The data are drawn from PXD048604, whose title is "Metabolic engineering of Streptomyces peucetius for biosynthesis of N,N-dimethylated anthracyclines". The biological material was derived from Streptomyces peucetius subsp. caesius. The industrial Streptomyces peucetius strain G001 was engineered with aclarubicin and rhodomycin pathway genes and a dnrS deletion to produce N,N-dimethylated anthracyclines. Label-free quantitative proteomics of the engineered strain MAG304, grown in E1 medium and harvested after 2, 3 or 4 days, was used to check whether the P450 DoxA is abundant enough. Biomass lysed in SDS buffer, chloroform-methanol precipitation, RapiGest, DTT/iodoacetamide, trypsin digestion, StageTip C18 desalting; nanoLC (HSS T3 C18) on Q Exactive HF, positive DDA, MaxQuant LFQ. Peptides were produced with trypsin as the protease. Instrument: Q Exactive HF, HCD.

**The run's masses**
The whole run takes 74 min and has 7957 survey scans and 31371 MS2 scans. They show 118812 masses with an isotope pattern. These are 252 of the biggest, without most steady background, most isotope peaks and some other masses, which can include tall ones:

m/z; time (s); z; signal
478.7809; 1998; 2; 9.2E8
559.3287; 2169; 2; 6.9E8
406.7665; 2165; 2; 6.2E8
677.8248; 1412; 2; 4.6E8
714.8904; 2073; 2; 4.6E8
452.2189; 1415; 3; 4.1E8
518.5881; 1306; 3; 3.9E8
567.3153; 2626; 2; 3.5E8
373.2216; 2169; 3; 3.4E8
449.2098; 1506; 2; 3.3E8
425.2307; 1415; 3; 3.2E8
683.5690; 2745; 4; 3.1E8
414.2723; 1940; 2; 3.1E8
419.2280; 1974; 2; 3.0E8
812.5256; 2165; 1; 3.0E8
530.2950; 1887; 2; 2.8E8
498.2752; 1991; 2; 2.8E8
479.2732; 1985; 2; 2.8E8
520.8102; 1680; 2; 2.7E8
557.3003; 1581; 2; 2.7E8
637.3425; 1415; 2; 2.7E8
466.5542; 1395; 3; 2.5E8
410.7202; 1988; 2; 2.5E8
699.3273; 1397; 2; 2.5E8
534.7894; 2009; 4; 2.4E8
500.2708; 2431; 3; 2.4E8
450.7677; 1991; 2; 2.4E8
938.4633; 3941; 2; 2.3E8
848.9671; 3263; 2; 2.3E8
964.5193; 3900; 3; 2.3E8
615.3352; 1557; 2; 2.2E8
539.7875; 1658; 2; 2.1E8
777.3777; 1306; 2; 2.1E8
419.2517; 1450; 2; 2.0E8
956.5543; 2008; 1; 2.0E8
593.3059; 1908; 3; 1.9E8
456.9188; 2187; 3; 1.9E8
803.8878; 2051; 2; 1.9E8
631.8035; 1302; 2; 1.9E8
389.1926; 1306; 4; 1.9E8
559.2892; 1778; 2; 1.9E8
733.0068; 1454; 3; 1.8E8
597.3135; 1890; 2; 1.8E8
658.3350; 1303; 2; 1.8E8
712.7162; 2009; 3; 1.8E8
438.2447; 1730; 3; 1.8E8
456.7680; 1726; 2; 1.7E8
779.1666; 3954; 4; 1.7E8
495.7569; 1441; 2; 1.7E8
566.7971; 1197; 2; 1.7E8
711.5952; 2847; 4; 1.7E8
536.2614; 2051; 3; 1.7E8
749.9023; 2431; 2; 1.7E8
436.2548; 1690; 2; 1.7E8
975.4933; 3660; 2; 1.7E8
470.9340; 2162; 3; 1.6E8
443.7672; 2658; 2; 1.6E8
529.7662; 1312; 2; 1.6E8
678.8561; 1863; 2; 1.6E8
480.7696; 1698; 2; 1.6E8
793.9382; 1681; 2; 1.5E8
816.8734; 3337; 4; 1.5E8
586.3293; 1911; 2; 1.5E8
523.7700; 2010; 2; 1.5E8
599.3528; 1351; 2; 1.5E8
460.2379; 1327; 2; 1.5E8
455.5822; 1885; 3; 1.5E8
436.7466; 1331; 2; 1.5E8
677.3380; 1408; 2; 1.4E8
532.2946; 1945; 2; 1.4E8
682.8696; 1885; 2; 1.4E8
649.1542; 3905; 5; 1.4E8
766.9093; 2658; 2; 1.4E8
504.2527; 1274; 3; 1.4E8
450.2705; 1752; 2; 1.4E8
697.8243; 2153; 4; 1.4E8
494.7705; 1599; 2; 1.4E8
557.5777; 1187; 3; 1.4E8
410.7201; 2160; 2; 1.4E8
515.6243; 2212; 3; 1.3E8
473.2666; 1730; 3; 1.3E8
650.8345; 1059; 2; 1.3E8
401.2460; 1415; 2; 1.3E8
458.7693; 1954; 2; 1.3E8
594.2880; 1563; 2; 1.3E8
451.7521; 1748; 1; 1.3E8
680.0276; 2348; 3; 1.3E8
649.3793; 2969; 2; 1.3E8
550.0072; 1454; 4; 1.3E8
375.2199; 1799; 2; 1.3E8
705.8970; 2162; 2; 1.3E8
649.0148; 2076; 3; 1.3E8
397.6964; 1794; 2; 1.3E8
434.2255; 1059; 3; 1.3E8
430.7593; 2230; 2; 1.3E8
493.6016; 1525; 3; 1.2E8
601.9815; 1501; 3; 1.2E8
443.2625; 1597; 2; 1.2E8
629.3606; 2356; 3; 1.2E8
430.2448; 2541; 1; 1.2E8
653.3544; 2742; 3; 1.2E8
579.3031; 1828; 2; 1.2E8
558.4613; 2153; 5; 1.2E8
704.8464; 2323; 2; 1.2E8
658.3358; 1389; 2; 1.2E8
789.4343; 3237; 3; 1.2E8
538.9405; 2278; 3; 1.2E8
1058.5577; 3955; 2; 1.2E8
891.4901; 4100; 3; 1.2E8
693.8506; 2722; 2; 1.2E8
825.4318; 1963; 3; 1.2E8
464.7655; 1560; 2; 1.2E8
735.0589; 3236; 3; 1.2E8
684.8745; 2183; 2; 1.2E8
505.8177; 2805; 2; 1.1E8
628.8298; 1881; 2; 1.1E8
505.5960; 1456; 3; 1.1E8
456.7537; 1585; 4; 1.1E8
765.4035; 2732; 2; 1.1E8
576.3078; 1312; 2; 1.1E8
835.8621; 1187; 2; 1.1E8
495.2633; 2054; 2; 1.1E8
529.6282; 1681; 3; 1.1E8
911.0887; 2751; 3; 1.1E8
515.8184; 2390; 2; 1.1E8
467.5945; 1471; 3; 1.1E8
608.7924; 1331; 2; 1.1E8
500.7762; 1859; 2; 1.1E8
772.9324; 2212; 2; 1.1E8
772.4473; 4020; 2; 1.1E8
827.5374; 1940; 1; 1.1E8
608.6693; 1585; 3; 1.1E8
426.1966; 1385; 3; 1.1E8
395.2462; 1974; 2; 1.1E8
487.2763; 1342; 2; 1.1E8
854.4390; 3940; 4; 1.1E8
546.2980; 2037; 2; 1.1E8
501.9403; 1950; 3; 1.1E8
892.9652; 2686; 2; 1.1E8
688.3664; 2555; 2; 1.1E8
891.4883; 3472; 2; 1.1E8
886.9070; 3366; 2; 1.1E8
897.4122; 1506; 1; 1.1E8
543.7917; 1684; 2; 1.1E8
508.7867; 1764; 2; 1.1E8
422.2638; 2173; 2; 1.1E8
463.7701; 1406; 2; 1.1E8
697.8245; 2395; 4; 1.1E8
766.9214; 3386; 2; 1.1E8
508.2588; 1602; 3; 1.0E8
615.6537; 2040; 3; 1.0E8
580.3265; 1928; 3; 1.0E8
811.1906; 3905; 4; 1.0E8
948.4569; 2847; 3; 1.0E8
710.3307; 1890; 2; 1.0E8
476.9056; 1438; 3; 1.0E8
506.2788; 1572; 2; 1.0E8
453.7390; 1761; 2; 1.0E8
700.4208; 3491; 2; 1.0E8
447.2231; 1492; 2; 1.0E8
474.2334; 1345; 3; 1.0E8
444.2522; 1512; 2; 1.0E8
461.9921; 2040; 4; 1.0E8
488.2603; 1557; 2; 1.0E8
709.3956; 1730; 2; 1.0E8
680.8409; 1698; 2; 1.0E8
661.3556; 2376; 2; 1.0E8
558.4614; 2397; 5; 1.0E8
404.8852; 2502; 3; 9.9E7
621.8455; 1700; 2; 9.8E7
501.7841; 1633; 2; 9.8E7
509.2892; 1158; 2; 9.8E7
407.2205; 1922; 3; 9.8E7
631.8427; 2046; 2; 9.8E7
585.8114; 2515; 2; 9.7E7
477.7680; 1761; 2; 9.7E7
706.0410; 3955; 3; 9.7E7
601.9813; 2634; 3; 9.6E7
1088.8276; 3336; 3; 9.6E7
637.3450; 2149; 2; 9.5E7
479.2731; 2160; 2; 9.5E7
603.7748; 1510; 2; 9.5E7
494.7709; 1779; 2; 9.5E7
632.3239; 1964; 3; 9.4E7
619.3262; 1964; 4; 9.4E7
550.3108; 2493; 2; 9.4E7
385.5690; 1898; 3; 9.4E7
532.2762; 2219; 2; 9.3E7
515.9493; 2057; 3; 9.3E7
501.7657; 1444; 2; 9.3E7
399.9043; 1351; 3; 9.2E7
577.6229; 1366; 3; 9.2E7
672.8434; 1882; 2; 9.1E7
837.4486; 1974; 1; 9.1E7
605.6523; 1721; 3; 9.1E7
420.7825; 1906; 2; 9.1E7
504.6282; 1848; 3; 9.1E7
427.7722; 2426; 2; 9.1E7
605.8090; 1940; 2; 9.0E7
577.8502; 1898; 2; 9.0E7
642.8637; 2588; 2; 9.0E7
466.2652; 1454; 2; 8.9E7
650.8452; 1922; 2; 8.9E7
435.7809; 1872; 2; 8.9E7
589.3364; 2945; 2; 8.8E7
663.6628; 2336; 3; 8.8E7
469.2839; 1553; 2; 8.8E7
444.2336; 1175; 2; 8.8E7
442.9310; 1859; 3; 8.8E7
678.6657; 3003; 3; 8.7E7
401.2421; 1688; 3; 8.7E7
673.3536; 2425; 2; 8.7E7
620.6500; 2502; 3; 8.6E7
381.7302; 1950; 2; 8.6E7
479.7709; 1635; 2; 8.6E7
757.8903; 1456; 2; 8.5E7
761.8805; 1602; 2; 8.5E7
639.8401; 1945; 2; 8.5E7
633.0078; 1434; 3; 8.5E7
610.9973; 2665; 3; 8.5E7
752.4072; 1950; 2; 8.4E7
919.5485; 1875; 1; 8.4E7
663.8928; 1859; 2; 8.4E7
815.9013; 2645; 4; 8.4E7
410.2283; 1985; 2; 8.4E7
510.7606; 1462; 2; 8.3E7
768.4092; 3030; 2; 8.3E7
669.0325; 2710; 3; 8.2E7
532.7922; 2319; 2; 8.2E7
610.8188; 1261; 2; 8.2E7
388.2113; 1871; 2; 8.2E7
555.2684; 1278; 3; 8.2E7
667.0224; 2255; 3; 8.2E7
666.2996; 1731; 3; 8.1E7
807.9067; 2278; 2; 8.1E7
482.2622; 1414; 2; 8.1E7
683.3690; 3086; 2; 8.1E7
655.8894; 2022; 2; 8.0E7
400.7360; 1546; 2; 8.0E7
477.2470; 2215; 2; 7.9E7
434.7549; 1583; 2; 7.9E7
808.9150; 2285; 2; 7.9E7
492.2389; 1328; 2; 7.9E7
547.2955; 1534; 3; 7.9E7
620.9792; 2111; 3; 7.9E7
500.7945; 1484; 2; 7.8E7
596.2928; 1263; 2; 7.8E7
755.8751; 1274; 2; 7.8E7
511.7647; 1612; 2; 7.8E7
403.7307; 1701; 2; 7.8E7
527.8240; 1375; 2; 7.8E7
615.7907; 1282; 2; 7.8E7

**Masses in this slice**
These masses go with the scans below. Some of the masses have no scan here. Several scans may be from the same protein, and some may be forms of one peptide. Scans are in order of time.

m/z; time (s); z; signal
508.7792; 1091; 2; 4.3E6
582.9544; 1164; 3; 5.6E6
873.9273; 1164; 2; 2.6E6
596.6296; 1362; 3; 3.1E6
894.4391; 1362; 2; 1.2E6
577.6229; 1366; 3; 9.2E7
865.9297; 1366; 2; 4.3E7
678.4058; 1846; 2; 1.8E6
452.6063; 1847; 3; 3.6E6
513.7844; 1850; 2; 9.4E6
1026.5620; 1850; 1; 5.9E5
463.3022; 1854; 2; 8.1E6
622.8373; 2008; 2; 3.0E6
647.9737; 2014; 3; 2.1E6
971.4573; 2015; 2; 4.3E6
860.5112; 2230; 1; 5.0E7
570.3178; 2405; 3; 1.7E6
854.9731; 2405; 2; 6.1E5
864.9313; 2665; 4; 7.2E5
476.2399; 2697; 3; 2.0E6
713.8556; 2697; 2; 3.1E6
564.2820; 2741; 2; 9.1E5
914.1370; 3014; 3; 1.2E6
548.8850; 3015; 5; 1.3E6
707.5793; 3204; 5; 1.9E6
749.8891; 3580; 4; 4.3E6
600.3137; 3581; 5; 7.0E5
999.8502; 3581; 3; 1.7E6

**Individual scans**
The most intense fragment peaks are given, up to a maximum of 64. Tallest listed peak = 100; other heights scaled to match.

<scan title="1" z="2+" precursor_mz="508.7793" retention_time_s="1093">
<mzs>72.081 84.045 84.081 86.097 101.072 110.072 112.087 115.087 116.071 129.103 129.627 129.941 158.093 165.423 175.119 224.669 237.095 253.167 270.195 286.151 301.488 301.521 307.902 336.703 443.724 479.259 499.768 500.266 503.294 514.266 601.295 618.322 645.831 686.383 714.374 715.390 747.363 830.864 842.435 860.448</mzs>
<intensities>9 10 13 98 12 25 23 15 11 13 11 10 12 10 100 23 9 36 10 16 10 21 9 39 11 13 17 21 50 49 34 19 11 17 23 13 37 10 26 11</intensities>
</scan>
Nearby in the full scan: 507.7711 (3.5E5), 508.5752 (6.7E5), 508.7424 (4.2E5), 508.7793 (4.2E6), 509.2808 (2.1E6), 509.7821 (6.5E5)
Proposed peptide: IREDSIQR
Confidence: confident, 99%
Peaks accounted for:
- immonium E-H2O, 84.05
- immonium L/I, 86.10
- immonium Q, 101.07
- immonium R-NH3, 112.09
- y1-NH3, 158.09
- y1, 175.12
- b2-NH3, 253.17
- b2, 270.20
- y2-NH3, 286.15
- y7-NH3++, 443.72
- parent-H2O++, 499.77
- parent-NH3++, 500.27
- y4, 503.29
- b4, 514.27
- b5, 601.30
- y5, 618.32
- a6, 686.38
- b6, 714.37
- y6, 747.36
- b7, 842.44

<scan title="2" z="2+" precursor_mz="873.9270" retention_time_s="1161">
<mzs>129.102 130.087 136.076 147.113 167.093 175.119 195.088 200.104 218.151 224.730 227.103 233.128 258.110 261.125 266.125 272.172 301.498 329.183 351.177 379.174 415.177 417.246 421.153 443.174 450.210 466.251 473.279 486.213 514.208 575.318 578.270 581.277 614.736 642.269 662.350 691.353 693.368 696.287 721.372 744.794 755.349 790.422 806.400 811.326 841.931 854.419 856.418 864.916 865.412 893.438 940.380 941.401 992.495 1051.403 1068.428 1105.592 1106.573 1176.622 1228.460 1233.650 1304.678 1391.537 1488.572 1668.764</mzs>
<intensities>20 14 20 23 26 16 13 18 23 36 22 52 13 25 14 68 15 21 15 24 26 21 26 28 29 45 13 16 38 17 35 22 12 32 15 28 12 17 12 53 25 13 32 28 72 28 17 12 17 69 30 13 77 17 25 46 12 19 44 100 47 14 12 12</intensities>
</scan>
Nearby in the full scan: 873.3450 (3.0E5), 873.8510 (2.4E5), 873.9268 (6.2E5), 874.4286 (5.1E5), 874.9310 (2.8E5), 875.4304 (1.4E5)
Proposed peptide: TM(+15.99)GHAGAIVSGSSGTAQAK
Confidence: confident, 99%
Peaks accounted for:
- y1-H2O, 129.10
- y1-NH3, 130.09
- y1, 147.11
- internal-GH-CO, 167.09
- internal-GH, 195.09
- internal-AQ, 200.10
- y2, 218.15
- internal-GHA, 266.13
- y3-NH3, 329.18
- b4-CH4SO, 379.17
- a4, 415.18
- y4, 417.25
- b4, 443.17
- b5-CH4SO, 450.21
- a5, 486.21
- b5, 514.21
- y6, 575.32
- b7-CH4SO, 578.27
- b7, 642.27
- y7, 662.35
- b8-CH4SO, 691.35
- y16++, 721.37
- b8, 755.35
- b9-CH4SO, 790.42
- y9, 806.40
- parent-CH4SO++, 841.93
- b9, 854.42
- parent-H2O++, 864.92
- parent-NH3++, 865.41
- y10, 893.44
- y11, 992.50
- y12, 1105.59
- y13, 1176.62
- y14, 1233.65
- y15, 1304.68

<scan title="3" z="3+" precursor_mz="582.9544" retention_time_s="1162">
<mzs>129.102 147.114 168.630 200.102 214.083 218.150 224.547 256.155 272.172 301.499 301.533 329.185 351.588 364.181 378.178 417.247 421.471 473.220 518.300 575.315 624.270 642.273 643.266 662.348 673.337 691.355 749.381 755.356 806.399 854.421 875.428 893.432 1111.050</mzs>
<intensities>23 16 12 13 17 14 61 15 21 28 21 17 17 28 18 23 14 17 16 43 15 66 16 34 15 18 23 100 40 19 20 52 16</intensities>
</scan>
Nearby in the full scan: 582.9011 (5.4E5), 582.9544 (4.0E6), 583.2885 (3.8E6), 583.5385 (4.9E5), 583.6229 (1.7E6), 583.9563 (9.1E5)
The same neutral mass as scan 2, at another charge and at about the same time. The peaks in common include that scan's b9, y1, y2, y4, y6, y7, y9 and y10.
Proposed peptide: TM(+15.99)GHAGAIVSGSSGTAQAK
Confidence: confident, 99%
Peaks accounted for:
- y1-H2O, 129.10
- y1, 147.11
- internal-AQ, 200.10
- y2, 218.15
- y3-NH3, 329.19
- b8++, 378.18
- y4, 417.25
- y5, 518.30
- y6, 575.32
- b7, 642.27
- y7, 662.35
- b8-CH4SO, 691.36
- y8, 749.38
- b8, 755.36
- y9, 806.40
- b9, 854.42
- y10-H2O, 875.43
- y10, 893.43

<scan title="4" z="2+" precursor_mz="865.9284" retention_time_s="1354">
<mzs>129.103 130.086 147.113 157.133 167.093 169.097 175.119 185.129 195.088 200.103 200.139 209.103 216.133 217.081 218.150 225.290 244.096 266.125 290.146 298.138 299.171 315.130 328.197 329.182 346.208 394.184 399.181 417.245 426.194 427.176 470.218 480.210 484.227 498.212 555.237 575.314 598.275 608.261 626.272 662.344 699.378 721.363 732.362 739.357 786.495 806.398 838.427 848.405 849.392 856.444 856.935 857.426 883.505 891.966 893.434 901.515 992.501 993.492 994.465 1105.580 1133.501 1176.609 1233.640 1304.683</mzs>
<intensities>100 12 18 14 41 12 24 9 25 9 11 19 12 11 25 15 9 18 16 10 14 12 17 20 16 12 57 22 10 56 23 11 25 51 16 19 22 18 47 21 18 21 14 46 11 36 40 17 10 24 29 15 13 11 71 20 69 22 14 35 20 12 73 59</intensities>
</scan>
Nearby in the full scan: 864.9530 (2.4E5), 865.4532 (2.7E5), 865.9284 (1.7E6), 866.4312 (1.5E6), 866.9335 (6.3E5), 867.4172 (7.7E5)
Against scan 2, the neutral mass is about 16.00 Da lighter. Recurring here: that scan's y9, y10, y11, y12, y13, y14, y15 and y16++. Shifted by that mass: scan 2's b4 to 427.18, b5 to 498.21, b7 to 626.27, b8 to 739.36, b9 to 838.43.
Proposed peptide: TMGHAGAIVSGSSGTAQAK
Confidence: confident, 99%
Peaks accounted for:
- y1-H2O, 129.10
- y1-NH3, 130.09
- y1, 147.11
- internal-AI-CO, 157.13
- internal-GH-CO, 167.09
- internal-AI, 185.13
- internal-GH, 195.09
- internal-AQ, 200.10
- y2-H2O, 200.14
- internal-HA, 209.10
- y2, 218.15
- internal-GHA, 266.13
- y3-H2O, 328.20
- y3-NH3, 329.18
- y3, 346.21
- a4, 399.18
- y4, 417.25
- b4, 427.18
- a5, 470.22
- b5-H2O, 480.21
- b5, 498.21
- b6, 555.24
- y6, 575.31
- b14-H2O++, 598.28
- b7-H2O, 608.26
- b7, 626.27
- y7, 662.34
- y16++, 721.36
- y8-NH3, 732.36
- b8, 739.36
- y9, 806.40
- b9, 838.43
- parent-H2O++, 856.94
- parent-NH3++, 857.43
- y10, 893.43
- y11, 992.50
- y12, 1105.58
- y13, 1176.61
- y14, 1233.64
- y15, 1304.68

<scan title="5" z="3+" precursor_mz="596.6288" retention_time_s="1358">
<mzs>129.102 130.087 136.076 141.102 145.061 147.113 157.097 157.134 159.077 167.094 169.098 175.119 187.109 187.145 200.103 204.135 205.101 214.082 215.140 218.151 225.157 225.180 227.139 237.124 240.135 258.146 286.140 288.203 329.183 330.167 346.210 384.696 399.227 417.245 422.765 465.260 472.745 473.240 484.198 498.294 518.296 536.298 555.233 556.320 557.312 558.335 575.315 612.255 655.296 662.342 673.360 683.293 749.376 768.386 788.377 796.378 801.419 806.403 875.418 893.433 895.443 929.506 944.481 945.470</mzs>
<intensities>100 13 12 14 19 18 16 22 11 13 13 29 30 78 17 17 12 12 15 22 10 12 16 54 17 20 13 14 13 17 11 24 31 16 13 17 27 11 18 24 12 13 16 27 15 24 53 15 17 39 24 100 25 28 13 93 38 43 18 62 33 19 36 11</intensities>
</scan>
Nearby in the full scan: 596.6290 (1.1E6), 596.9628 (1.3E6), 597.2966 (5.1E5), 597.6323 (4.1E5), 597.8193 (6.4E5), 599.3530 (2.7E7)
Compared with scan 4, the neutral mass is about 57.02 Da heavier. Recurring here: scan 4's y1, y2, y3, y4, y6, y7, y9 and y10. Shifted by that mass: that scan's b4 to 484.20, b5 to 555.23, b6 to 612.26, b7 to 683.29, b8 to 796.38.
Proposed peptide: (+57.02)-TMGHAGAIVSGSSGTAQAK
Confidence: fairly confident, 85%
Lower-ranked matches: something else (doubtful, 15%)
Peaks accounted for:
- y1-H2O, 129.10
- y1-NH3, 130.09
- internal-SG, 145.06
- y1, 147.11
- b1, 159.08
- internal-VS-H2O, 169.10
- internal-VS, 187.11
- internal-AQ, 200.10
- y2, 218.15
- y3-NH3, 329.18
- y3, 346.21
- y4, 417.25
- b4, 484.20
- y5, 518.30
- b5, 555.23
- y6-H2O, 557.31
- y6, 575.32
- b6, 612.26
- a7, 655.30
- y7, 662.34
- b7, 683.29
- y8, 749.38
- a8, 768.39
- y9-H2O, 788.38
- b8, 796.38
- y9, 806.40
- y10-H2O, 875.42
- y10, 893.43
- b9, 895.44

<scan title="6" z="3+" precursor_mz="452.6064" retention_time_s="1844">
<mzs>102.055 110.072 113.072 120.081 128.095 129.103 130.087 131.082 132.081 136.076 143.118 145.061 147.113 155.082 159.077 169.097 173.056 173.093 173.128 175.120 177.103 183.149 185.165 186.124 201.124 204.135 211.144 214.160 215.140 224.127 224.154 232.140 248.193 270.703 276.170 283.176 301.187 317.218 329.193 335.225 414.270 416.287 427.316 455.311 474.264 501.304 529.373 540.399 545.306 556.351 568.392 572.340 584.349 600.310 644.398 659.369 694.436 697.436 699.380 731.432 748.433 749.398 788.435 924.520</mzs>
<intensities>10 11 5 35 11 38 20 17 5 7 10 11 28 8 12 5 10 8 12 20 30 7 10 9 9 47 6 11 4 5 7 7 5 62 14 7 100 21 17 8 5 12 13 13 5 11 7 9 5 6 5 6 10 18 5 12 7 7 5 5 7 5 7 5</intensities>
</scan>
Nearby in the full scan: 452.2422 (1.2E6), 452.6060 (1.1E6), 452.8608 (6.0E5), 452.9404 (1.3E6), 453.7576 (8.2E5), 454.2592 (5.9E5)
Proposed peptide: RKGLLESASLPGK
Confidence: confident, 99%
Peaks accounted for:
- immonium E, 102.06
- y1-H2O, 129.10
- y1-NH3, 130.09
- y1, 147.11
- y2-H2O, 186.12
- y2, 204.14
- y3-H2O, 283.18
- y3, 301.19
- y4, 414.27
- a4, 427.32
- b4, 455.31
- y5, 501.30
- a5, 540.40
- b5, 568.39
- y6, 572.34
- y7, 659.37
- b6, 697.44
- b9-H2O, 924.52

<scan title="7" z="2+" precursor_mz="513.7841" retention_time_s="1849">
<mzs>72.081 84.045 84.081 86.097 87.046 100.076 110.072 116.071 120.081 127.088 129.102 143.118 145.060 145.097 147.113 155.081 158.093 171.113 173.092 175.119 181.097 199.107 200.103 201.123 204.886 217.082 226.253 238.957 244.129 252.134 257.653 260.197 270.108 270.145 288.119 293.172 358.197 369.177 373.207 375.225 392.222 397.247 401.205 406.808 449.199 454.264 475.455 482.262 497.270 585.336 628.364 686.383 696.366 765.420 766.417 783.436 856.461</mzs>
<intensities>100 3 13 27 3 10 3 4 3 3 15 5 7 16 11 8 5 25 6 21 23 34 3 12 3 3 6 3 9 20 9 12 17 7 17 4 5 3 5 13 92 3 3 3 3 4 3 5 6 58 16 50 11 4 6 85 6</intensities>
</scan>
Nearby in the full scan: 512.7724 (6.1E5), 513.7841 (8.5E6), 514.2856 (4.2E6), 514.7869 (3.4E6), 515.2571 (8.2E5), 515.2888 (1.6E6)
Proposed peptide: SGVPTAPLER
Confidence: fairly confident, 90%
Peaks accounted for:
- immonium V, 72.08
- immonium E-H2O, 84.05
- immonium L/I, 86.10
- b2, 145.06
- internal-TA-CO, 145.10
- internal-TA-H2O, 155.08
- y1-NH3, 158.09
- internal-PT-CO, 171.11
- internal-TA, 173.09
- y1, 175.12
- internal-PT-H2O, 181.10
- internal-PT, 199.11
- b3, 244.13
- internal-PTA-H2O, 252.13
- internal-PTA, 270.15
- y5++, 293.17
- y7++, 392.22
- y4-NH3, 497.27
- y5, 585.34
- y6, 686.38
- y7-H2O, 765.42
- y7-NH3, 766.42
- y7, 783.44

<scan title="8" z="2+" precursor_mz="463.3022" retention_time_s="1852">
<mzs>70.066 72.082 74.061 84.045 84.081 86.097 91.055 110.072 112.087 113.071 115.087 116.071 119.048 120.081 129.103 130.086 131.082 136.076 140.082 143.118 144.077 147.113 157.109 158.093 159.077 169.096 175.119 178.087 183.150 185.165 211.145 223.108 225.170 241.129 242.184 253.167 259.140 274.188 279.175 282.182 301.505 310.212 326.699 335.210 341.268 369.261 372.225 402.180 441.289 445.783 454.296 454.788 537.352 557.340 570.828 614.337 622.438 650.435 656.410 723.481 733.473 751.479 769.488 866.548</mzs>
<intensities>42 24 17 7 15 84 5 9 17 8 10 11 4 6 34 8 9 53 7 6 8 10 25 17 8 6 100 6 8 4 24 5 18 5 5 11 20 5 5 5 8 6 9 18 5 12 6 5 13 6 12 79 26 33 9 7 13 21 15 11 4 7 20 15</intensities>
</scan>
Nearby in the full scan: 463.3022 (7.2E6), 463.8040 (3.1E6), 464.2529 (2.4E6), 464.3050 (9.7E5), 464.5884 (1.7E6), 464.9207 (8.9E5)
Proposed peptide: RLVPALTR
Confidence: confident, 99%
Peaks accounted for:
- immonium P, 70.07
- immonium V, 72.08
- immonium T, 74.06
- immonium L/I, 86.10
- immonium R-NH3, 112.09
- y1-H2O, 157.11
- y1-NH3, 158.09
- internal-PA, 169.10
- y1, 175.12
- b2-NH3, 253.17
- y2-NH3, 259.14
- y5++, 279.18
- internal-PAL, 282.18
- internal-LVP, 310.21
- a3, 341.27
- b3, 369.26
- y3-NH3, 372.23
- parent-H2O++, 454.30
- parent-NH3++, 454.79
- b5, 537.35
- y5, 557.34
- a6, 622.44
- b6, 650.44
- y6, 656.41
- b7-H2O, 733.47
- b7, 751.48
- y7, 769.49

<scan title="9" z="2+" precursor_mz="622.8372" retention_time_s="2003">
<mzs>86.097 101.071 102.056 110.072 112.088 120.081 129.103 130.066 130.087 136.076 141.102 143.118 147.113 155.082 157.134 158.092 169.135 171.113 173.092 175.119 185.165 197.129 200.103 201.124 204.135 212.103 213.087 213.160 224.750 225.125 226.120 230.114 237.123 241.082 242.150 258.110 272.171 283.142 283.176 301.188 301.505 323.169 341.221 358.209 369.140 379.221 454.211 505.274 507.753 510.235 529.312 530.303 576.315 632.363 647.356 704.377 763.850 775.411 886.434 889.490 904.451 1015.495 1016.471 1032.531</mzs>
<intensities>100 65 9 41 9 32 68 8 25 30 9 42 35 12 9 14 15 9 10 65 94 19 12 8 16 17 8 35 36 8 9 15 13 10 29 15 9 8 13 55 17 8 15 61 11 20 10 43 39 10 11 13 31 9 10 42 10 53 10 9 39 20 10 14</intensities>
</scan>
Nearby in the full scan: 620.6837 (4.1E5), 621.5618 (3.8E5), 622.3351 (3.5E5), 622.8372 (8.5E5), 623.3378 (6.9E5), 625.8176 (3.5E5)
Proposed peptide: VLQEAGAAFGPGK
Confidence: confident, 99%
Peaks accounted for:
- immonium L/I, 86.10
- immonium Q, 101.07
- immonium E, 102.06
- immonium F, 120.08
- y1-H2O, 129.10
- y1-NH3, 130.09
- y1, 147.11
- internal-GP, 155.08
- a2, 185.17
- internal-AGA, 200.10
- y2, 204.14
- internal-GPG, 212.10
- b2, 213.16
- internal-QE-CO, 230.11
- internal-LQ, 242.15
- internal-QE, 258.11
- y3-H2O, 283.18
- y3, 301.19
- b3, 341.22
- y4, 358.21
- y5, 505.27
- y11-H2O++, 507.75
- y6, 576.32
- y7, 647.36
- y8, 704.38
- y9, 775.41
- y10-H2O, 886.43
- y10, 904.45
- y11-NH3, 1015.50

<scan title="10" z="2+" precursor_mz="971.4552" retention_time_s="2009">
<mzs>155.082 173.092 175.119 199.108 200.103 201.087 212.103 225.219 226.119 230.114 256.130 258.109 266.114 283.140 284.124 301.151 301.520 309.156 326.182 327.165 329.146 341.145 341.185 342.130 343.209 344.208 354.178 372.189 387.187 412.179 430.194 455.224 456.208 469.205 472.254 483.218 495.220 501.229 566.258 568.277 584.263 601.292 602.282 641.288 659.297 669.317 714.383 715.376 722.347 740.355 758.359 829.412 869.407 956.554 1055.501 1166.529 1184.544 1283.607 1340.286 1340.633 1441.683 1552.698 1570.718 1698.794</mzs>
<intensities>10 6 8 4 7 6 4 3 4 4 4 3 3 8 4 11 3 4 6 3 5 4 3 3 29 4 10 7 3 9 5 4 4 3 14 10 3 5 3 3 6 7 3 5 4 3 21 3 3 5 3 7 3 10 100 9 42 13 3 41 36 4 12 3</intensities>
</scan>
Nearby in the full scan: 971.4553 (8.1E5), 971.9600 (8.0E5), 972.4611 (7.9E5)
Proposed peptide: ATAGAETGVEPEDIEEPAR
Confidence: confident, 99%
Peaks accounted for:
- b2-H2O, 155.08
- b2, 173.09
- y1, 175.12
- internal-AGA, 200.10
- internal-AE, 201.09
- internal-TAG-H2O, 212.10
- b3-H2O, 226.12
- internal-TAG, 230.11
- internal-GAE, 258.11
- b4-H2O, 283.14
- b4, 301.15
- y3-NH3, 326.18
- internal-AGAE, 329.15
- internal-PED, 342.13
- y3, 343.21
- b5-H2O, 354.18
- b5, 372.19
- internal-ETGV, 387.19
- y4-NH3, 455.22
- y4, 472.25
- b6-H2O, 483.22
- b6, 501.23
- b7-H2O, 584.26
- y5, 601.29
- b7, 602.28
- b8-H2O, 641.29
- b8, 659.30
- y6, 714.38
- b9-H2O, 740.36
- b9, 758.36
- y7, 829.41
- b10-H2O, 869.41
- y9, 1055.50
- y10-H2O, 1166.53
- y10, 1184.54
- y11, 1283.61
- y12, 1340.63
- y13, 1441.68
- y14-H2O, 1552.70
- y14, 1570.72
- y16, 1698.79

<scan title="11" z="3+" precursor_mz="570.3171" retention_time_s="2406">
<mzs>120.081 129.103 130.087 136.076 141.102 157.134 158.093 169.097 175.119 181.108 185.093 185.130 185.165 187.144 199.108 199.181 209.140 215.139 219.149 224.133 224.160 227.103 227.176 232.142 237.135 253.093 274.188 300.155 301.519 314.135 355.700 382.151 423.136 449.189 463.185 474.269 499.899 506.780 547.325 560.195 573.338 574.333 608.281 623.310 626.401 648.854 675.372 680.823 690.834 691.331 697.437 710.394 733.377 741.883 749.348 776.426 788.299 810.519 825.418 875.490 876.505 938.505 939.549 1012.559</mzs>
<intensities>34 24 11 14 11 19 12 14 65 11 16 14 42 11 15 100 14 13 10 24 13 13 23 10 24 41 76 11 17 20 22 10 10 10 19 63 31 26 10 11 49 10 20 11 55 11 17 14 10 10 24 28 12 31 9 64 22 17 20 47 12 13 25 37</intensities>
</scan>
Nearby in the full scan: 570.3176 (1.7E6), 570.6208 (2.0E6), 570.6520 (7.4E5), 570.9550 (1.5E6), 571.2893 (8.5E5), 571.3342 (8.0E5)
Proposed peptide: LLADNGLHVTQATLSR
Confidence: confident, 99%
Peaks accounted for:
- y1-NH3, 158.09
- y1, 175.12
- a2, 199.18
- b2, 227.18
- internal-LAD, 300.16
- y9++, 506.78
- y5, 547.33
- y12++, 648.85
- y6, 675.37
- y14-NH3++, 733.38
- y14++, 741.88
- y7, 776.43
- y8, 875.49
- y9, 1012.56
Likely also present: LVHDFC(+57.02)LDHVAEVR/3 at m/z 570.62, with y2 274.19, y4 474.27, y5 573.34, y6 710.39, y7 825.42, y8 938.51

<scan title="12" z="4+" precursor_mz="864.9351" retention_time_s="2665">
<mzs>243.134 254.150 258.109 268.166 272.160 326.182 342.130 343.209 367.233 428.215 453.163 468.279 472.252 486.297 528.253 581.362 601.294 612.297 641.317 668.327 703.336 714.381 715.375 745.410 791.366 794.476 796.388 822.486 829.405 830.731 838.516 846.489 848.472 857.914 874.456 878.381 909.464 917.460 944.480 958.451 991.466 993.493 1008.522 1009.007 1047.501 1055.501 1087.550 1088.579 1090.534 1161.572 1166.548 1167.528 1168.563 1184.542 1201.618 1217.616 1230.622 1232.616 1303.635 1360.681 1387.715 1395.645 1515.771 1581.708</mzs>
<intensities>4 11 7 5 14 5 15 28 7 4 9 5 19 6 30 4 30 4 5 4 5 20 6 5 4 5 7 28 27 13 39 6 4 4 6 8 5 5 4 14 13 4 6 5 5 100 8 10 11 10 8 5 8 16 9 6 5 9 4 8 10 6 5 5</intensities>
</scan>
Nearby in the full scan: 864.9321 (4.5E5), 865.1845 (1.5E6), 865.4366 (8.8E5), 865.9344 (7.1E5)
Compared with scan 10, this peptide measures about 1514.82 Da heavier. Recurring here: that scan's y3, y4, y5, y6, y7, y9 and y10.
Proposed peptide: GLTLTLTDERESAKATAGAETGVEPEDIEEPAR
Confidence: fairly confident, 90%
Peaks accounted for:
- internal-IE, 243.13
- b3-H2O, 254.15
- internal-GAE, 258.11
- b3, 272.16
- y3-NH3, 326.18
- internal-PED, 342.13
- y3, 343.21
- b4-H2O, 367.23
- b5-H2O, 468.28
- y4, 472.25
- b5, 486.30
- y9++, 528.25
- b6-H2O, 581.36
- y5, 601.29
- y6, 714.38
- y7, 829.41
- y8, 958.45
- b20++, 1008.52
- y9, 1055.50
- b22++, 1087.55
- y10-NH3, 1167.53
- y10, 1184.54
- b24++, 1201.62
- b13, 1387.72

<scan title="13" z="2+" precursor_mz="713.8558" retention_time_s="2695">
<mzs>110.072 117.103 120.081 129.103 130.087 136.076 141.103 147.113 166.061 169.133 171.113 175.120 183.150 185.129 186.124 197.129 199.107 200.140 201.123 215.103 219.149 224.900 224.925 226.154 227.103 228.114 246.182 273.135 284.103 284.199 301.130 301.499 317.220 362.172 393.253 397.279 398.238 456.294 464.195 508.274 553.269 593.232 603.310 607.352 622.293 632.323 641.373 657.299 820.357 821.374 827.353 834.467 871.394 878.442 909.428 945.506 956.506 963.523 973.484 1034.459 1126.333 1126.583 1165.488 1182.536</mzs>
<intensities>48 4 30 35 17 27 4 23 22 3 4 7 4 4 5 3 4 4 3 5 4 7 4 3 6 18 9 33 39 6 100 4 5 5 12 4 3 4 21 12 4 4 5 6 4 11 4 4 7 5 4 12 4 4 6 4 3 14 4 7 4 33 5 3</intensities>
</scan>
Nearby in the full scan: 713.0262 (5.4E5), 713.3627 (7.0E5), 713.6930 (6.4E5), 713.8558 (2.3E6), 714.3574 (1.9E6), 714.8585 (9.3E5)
Proposed peptide: YHYEGGIVDFVK
Confidence: confident, 99%
Peaks accounted for:
- immonium H, 110.07
- immonium F, 120.08
- y1-H2O, 129.10
- y1-NH3, 130.09
- immonium Y, 136.08
- y1, 147.11
- internal-GI, 171.11
- internal-VD, 215.10
- y2, 246.18
- a2, 273.14
- b2, 301.13
- internal-VDF, 362.17
- y3, 393.25
- b3, 464.20
- y4, 508.27
- b4, 593.23
- y5, 607.35
- y11++, 632.32
- b7, 820.36
- y8, 834.47
- y9-H2O, 945.51
- y9, 963.52
- b9, 1034.46
- y10, 1126.58

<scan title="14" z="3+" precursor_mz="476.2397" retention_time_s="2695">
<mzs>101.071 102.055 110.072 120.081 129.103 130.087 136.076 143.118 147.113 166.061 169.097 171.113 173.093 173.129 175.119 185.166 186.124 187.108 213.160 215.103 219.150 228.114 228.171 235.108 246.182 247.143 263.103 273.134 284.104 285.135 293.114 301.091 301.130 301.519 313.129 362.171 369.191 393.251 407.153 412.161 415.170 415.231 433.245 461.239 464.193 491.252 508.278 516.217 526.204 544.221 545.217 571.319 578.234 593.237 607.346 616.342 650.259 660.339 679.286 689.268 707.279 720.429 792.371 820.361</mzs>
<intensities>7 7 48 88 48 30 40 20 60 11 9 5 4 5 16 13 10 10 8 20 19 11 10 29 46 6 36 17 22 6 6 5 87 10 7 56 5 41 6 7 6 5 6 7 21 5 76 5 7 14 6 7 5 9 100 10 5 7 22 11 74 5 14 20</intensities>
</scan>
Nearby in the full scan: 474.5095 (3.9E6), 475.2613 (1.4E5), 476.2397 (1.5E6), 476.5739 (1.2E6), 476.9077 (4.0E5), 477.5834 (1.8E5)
Same neutral mass as scan 13, at another charge and at about the same time. Recurring here: scan 13's b3, b4, b7, y1, y2, y3, y4 and y5.
Proposed peptide: YHYEGGIVDFVK
Confidence: confident, 99%
Peaks accounted for:
- immonium E, 102.06
- immonium H, 110.07
- immonium F, 120.08
- y1-H2O, 129.10
- y1-NH3, 130.09
- immonium Y, 136.08
- internal-GI-CO, 143.12
- y1, 147.11
- internal-GI, 171.11
- internal-IV-CO, 185.17
- internal-VD-CO, 187.11
- internal-IV, 213.16
- internal-VD, 215.10
- internal-FV-CO, 219.15
- y2-H2O, 228.17
- internal-DF-CO, 235.11
- y2, 246.18
- internal-FV, 247.14
- internal-DF, 263.10
- a2, 273.13
- internal-YE, 293.11
- b2, 301.13
- internal-VDF, 362.17
- y3, 393.25
- internal-VDFV, 461.24
- b3, 464.19
- y4-NH3, 491.25
- y4, 508.28
- b4, 593.24
- y5, 607.35
- b5, 650.26
- a6, 679.29
- b6-H2O, 689.27
- b6, 707.28
- y6, 720.43
- a7, 792.37
- b7, 820.36

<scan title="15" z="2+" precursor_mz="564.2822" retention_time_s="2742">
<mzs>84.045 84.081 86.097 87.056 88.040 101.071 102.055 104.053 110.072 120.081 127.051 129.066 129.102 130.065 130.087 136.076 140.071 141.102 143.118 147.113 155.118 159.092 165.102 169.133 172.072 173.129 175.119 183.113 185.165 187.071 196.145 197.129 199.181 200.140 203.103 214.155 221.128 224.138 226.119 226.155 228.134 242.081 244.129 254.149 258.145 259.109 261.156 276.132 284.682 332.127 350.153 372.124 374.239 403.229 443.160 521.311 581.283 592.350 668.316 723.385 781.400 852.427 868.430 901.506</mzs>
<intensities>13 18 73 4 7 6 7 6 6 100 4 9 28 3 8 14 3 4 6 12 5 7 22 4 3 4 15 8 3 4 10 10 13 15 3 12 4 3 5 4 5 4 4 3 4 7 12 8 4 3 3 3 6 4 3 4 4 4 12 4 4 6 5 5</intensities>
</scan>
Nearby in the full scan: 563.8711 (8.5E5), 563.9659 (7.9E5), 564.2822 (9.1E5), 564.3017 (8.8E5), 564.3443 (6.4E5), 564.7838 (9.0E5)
Proposed peptide: FQEMAFLNK
Confidence: confident, 99%
Peaks accounted for:
- immonium E-H2O, 84.05
- immonium K-NH3, 84.08
- immonium L/I, 86.10
- immonium N, 87.06
- immonium Q, 101.07
- immonium E, 102.06
- immonium M, 104.05
- immonium F, 120.08
- y1-H2O, 129.10
- y1-NH3, 130.09
- y1, 147.11
- internal-LN-CO, 200.14
- internal-LN, 228.13
- y2-NH3, 244.13
- b2-NH3, 259.11
- y2, 261.16
- b2, 276.13
- internal-EMA, 332.13
- internal-MAF, 350.15
- y3, 374.24
- y4, 521.31
- y5, 592.35
- y6, 723.39
- y7, 852.43
Likely also present: QIPKDQLSISGYWR/3 at m/z 564.30, with y1 175.12, y4 581.28, y5 668.32, y6 781.40, y7 868.43

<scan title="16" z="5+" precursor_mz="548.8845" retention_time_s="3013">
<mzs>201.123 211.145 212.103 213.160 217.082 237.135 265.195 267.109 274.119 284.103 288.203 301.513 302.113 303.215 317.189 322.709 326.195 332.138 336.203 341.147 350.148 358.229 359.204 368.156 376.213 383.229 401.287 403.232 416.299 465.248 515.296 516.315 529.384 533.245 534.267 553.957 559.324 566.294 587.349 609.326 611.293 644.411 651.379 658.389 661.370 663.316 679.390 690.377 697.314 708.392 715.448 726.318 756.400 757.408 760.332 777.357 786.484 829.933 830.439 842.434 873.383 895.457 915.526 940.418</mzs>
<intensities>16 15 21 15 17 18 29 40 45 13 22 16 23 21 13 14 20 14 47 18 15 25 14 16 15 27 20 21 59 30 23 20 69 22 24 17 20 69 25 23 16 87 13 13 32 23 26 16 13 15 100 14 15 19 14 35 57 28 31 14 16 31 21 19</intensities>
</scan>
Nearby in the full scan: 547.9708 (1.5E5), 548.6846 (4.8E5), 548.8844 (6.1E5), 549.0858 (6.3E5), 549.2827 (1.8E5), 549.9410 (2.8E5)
Proposed peptide: VVHETLTDWFDRNPNEAADIIRK as its M+1 isotope
Confidence: confident, 99%
Peaks accounted for:
- internal-NP, 212.10
- internal-TD, 217.08
- internal-VH, 237.14
- y4++, 265.20
- internal-HE, 267.11
- internal-DW-CO, 274.12
- internal-DW, 302.11
- y2, 303.22
- y5++, 322.71
- b3, 336.20
- internal-PNE, 341.15
- internal-HET-H2O, 350.15
- y6++, 358.23
- internal-HET, 368.16
- y10+++, 376.21
- y3, 416.30
- b4, 465.25
- y4, 529.38
- internal-FDRN, 533.25
- b5, 566.29
- y5, 644.41
- b6-H2O, 661.37
- b11-H2O++, 663.32
- y12-NH3++, 690.38
- y6, 715.45
- y13++, 756.40
- y7, 786.48
- y14++, 829.93
- y14++ M+1, 830.44
- b8, 895.46
- y8, 915.53

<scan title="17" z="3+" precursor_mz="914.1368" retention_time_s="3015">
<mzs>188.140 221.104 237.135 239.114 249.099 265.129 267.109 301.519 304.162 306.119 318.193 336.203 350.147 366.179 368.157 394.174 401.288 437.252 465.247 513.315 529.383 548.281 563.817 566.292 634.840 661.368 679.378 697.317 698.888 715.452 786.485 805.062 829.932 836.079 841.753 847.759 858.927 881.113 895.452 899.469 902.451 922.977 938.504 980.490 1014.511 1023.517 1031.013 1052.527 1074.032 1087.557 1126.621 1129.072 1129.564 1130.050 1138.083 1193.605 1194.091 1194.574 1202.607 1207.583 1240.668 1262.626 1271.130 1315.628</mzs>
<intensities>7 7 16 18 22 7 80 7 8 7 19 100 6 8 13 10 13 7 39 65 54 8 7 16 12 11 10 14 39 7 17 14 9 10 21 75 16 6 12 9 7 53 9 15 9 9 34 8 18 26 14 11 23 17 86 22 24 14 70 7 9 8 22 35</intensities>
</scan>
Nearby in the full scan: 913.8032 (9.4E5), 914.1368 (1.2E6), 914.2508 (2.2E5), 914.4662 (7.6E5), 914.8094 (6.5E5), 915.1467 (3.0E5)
Proposed peptide: VVHETLTDWFDRNPNEAADIIRK as its M+1 isotope
Confidence: confident, 99%
Peaks accounted for:
- internal-VH, 237.14
- internal-HE-CO, 239.11
- internal-HE-H2O, 249.10
- internal-HE, 267.11
- b3-H2O, 318.19
- b3, 336.20
- internal-HET-H2O, 350.15
- internal-VHE, 366.18
- internal-HET, 368.16
- a4, 437.25
- b4, 465.25
- y4, 529.38
- b5-H2O, 548.28
- y10++, 563.82
- b5, 566.29
- b6-H2O, 661.37
- b6, 679.38
- y12++, 698.89
- y6, 715.45
- y7, 786.49
- y14++, 829.93
- y21+++, 847.76
- b8, 895.45
- y15++, 922.98
- y16++, 980.49
- y17++, 1031.01
- y18++, 1087.56
- y10, 1126.62
- y19-H2O++, 1129.07
- y19-NH3++, 1129.56
- y19++, 1138.08
- y20-H2O++, 1193.61
- y20-NH3++, 1194.09
- y20++, 1202.61
- y11, 1240.67
- y21-NH3++, 1262.63
- y21++, 1271.13

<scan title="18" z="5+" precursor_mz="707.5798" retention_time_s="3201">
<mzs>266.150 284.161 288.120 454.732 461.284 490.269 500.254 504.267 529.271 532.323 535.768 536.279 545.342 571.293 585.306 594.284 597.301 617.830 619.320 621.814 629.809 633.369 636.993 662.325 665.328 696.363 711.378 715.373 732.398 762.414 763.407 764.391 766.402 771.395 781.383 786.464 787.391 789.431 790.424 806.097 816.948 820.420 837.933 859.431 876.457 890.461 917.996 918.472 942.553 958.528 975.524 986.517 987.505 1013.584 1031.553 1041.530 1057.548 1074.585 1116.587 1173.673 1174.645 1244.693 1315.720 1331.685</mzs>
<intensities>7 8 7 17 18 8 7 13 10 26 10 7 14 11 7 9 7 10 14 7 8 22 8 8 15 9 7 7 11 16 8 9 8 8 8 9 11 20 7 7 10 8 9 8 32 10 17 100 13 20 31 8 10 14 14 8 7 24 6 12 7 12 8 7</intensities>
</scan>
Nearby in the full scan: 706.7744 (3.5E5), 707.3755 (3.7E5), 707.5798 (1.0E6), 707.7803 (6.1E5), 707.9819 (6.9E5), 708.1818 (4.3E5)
Proposed peptide: GYRIELGEISTALSAHPDVAHAAVVVNETAGTKR as its M+1 isotope
Confidence: confident, 99%
Peaks accounted for:
- y4, 461.28
- b4, 490.27
- y5, 532.32
- b5, 619.32
- y6, 633.37
- b6-NH3, 715.37
- b6, 732.40
- y7, 762.41
- b23+++, 787.39
- b7, 789.43
- b24+++, 820.42
- y8-NH3, 859.43
- y8, 876.46
- y18++, 918.00
- b8, 918.47
- y9, 975.52
- y19++, 986.52
- b9, 1031.55
- y10-NH3, 1057.55
- y10, 1074.59
- y11, 1173.67
- y12, 1244.69
- y13, 1315.72

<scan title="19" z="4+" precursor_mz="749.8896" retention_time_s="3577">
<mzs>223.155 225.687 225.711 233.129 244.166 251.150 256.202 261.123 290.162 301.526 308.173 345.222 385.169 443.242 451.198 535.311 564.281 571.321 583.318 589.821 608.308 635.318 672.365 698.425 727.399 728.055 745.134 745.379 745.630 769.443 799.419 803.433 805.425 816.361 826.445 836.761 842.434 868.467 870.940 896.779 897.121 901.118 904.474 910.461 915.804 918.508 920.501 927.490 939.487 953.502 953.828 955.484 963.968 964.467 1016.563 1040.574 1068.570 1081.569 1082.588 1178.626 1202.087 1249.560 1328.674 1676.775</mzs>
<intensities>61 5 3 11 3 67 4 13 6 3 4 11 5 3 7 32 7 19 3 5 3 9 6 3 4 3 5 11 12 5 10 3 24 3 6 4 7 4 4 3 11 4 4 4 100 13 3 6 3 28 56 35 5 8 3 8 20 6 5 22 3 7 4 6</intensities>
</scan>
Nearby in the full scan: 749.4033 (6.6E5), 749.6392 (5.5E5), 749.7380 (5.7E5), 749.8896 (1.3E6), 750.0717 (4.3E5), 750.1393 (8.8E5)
Proposed peptide: HLGYESEAVRIEDAVAADLAGRTPEAVR as its M+1 isotope
Confidence: fairly confident, 90%
Peaks accounted for:
- a2, 223.16
- b2, 251.15
- b3-H2O, 290.16
- b3, 308.17
- y3, 345.22
- y8++, 443.24
- y10++, 535.31
- y5, 571.32
- y6, 672.37
- y21+++, 727.40
- parent-H2O++++, 745.13
- parent-NH3++++, 745.38
- parent-NH3++++ M+1, 745.63
- y23+++, 799.42
- b7, 816.36
- y24+++, 842.43
- y8-NH3, 868.47
- b16++, 870.94
- y25+++, 896.78
- y25+++ M+1, 897.12
- y26+++, 915.80
- y18++, 927.49
- y9-NH3, 939.49
- y27+++, 953.50
- y27+++ M+1, 953.83
- b18++, 963.97
- b18++ M+1, 964.47
- y21-H2O++, 1081.57

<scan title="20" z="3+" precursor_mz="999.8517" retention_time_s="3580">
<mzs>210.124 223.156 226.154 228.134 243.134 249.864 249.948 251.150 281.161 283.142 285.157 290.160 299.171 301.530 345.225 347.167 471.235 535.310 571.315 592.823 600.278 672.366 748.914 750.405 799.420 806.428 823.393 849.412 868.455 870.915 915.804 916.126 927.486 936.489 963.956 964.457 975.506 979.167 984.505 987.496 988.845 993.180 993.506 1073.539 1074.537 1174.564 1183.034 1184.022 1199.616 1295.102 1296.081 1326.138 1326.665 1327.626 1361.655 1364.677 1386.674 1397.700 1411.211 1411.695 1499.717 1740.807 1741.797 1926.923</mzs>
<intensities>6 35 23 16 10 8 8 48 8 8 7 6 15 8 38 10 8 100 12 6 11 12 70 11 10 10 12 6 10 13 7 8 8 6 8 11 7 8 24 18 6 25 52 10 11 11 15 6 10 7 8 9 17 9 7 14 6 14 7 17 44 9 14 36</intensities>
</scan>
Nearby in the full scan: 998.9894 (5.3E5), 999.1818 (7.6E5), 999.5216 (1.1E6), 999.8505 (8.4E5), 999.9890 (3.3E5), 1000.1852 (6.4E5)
Proposed peptide: HLGYESEAVRIEDAVAADLAGRTPEAVR as its M+2 isotope
Confidence: confident, 99%
Peaks accounted for:
- a2, 223.16
- internal-IE, 243.13
- b2, 251.15
- b3-H2O, 290.16
- y3, 345.23
- b4, 471.24
- y10++, 535.31
- y5, 571.32
- y11++, 592.82
- b5, 600.28
- y6, 672.37
- y15++, 748.91
- y16++, 806.43
- y8-NH3, 868.46
- y26+++, 915.80
- y18++, 927.49
- b18++, 963.96
- b18++ M+1, 964.46
- parent-H2O+++, 993.18
- parent-NH3+++, 993.51
- b25++, 1326.14
- y26-NH3++, 1364.68
- b27++, 1411.21
- b13, 1499.72
- b18, 1926.92

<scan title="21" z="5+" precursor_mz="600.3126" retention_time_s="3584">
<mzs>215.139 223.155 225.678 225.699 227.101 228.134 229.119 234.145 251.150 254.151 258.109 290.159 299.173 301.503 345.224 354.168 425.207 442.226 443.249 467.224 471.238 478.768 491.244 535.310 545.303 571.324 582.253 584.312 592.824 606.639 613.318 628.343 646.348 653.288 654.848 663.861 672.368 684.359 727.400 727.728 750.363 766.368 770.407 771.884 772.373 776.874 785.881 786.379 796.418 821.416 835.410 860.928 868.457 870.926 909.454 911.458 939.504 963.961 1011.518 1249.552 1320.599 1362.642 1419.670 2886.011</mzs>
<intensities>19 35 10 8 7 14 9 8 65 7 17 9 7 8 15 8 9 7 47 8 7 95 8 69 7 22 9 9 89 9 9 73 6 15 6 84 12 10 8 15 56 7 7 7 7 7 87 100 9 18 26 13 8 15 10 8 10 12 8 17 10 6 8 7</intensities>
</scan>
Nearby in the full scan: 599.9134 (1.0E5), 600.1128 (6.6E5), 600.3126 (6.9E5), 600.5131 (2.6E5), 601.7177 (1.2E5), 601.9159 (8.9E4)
Proposed peptide: HLGYESEAVRIEDAVAADLAGRTPEAVR as its M+2 isotope
Confidence: confident, 99%
Peaks accounted for:
- a2, 223.16
- internal-PE, 227.10
- internal-DL, 229.12
- b2, 251.15
- internal-AAD, 258.11
- b3-H2O, 290.16
- y3, 345.22
- y8++, 443.25
- b4, 471.24
- y9++, 478.77
- y10++, 535.31
- y5, 571.32
- y11-NH3++, 584.31
- y11++, 592.82
- y12++, 628.34
- y13-H2O++, 654.85
- y13++, 663.86
- y6, 672.37
- y21+++, 727.40
- y21+++ M+1, 727.73
- b13++, 750.36
- y22+++, 770.41
- b14-H2O++, 776.87
- b14++, 785.88
- b14++ M+1, 786.38
- b15++, 835.41
- y8-NH3, 868.46
- b16++, 870.93
- y9-NH3, 939.50
- b18++, 963.96

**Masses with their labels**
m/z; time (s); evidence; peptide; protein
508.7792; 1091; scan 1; IREDSIQR; gyrB
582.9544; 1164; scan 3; TM(+15.99)GHAGAIVSGSSGTAQAK; -
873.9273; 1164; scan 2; TM(+15.99)GHAGAIVSGSSGTAQAK; -
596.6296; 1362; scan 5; (+57.02)-TMGHAGAIVSGSSGTAQAK; -
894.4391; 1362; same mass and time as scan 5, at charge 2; (+57.02)-TMGHAGAIVSGSSGTAQAK; -
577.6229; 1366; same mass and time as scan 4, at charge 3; TMGHAGAIVSGSSGTAQAK; -
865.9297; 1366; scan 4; TMGHAGAIVSGSSGTAQAK; -
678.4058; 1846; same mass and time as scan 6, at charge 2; RKGLLESASLPGK; gyrB
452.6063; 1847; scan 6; RKGLLESASLPGK; gyrB
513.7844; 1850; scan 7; SGVPTAPLER; gyrB
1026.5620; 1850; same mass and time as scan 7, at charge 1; SGVPTAPLER; gyrB
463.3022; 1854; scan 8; RLVPALTR; -
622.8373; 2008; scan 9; VLQEAGAAFGPGK; -
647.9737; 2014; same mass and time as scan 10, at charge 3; ATAGAETGVEPEDIEEPAR; a variant or close relative of gyrB
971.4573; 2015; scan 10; ATAGAETGVEPEDIEEPAR; a variant or close relative of gyrB
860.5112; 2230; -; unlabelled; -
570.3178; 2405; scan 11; LLADNGLHVTQATLSR; -
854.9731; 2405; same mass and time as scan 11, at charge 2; LLADNGLHVTQATLSR; -
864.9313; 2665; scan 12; GLTLTLTDERESAKATAGAETGVEPEDIEEPAR; a variant or close relative of gyrB
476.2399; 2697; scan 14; YHYEGGIVDFVK; gyrB
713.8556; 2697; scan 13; YHYEGGIVDFVK; gyrB
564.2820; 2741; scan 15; FQEMAFLNK; gyrB
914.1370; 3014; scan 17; VVHETLTDWFDRNPNEAADIIRK as its M+1 isotope; gyrB
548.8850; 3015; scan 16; VVHETLTDWFDRNPNEAADIIRK as its M+1 isotope; gyrB
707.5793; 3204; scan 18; GYRIELGEISTALSAHPDVAHAAVVVNETAGTKR as its M+1 isotope; -
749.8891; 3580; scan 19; HLGYESEAVRIEDAVAADLAGRTPEAVR as its M+1 isotope; -
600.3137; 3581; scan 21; HLGYESEAVRIEDAVAADLAGRTPEAVR as its M+2 isotope; -
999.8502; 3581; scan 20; HLGYESEAVRIEDAVAADLAGRTPEAVR as its M+2 isotope; -

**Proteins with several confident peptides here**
- Scans 1, 6, 7, 10, 12, 13, 14, 15, 16 and 17: 8 peptides of DNA gyrase subunit B (gyrB, A0ABY6II57) or of its close relatives.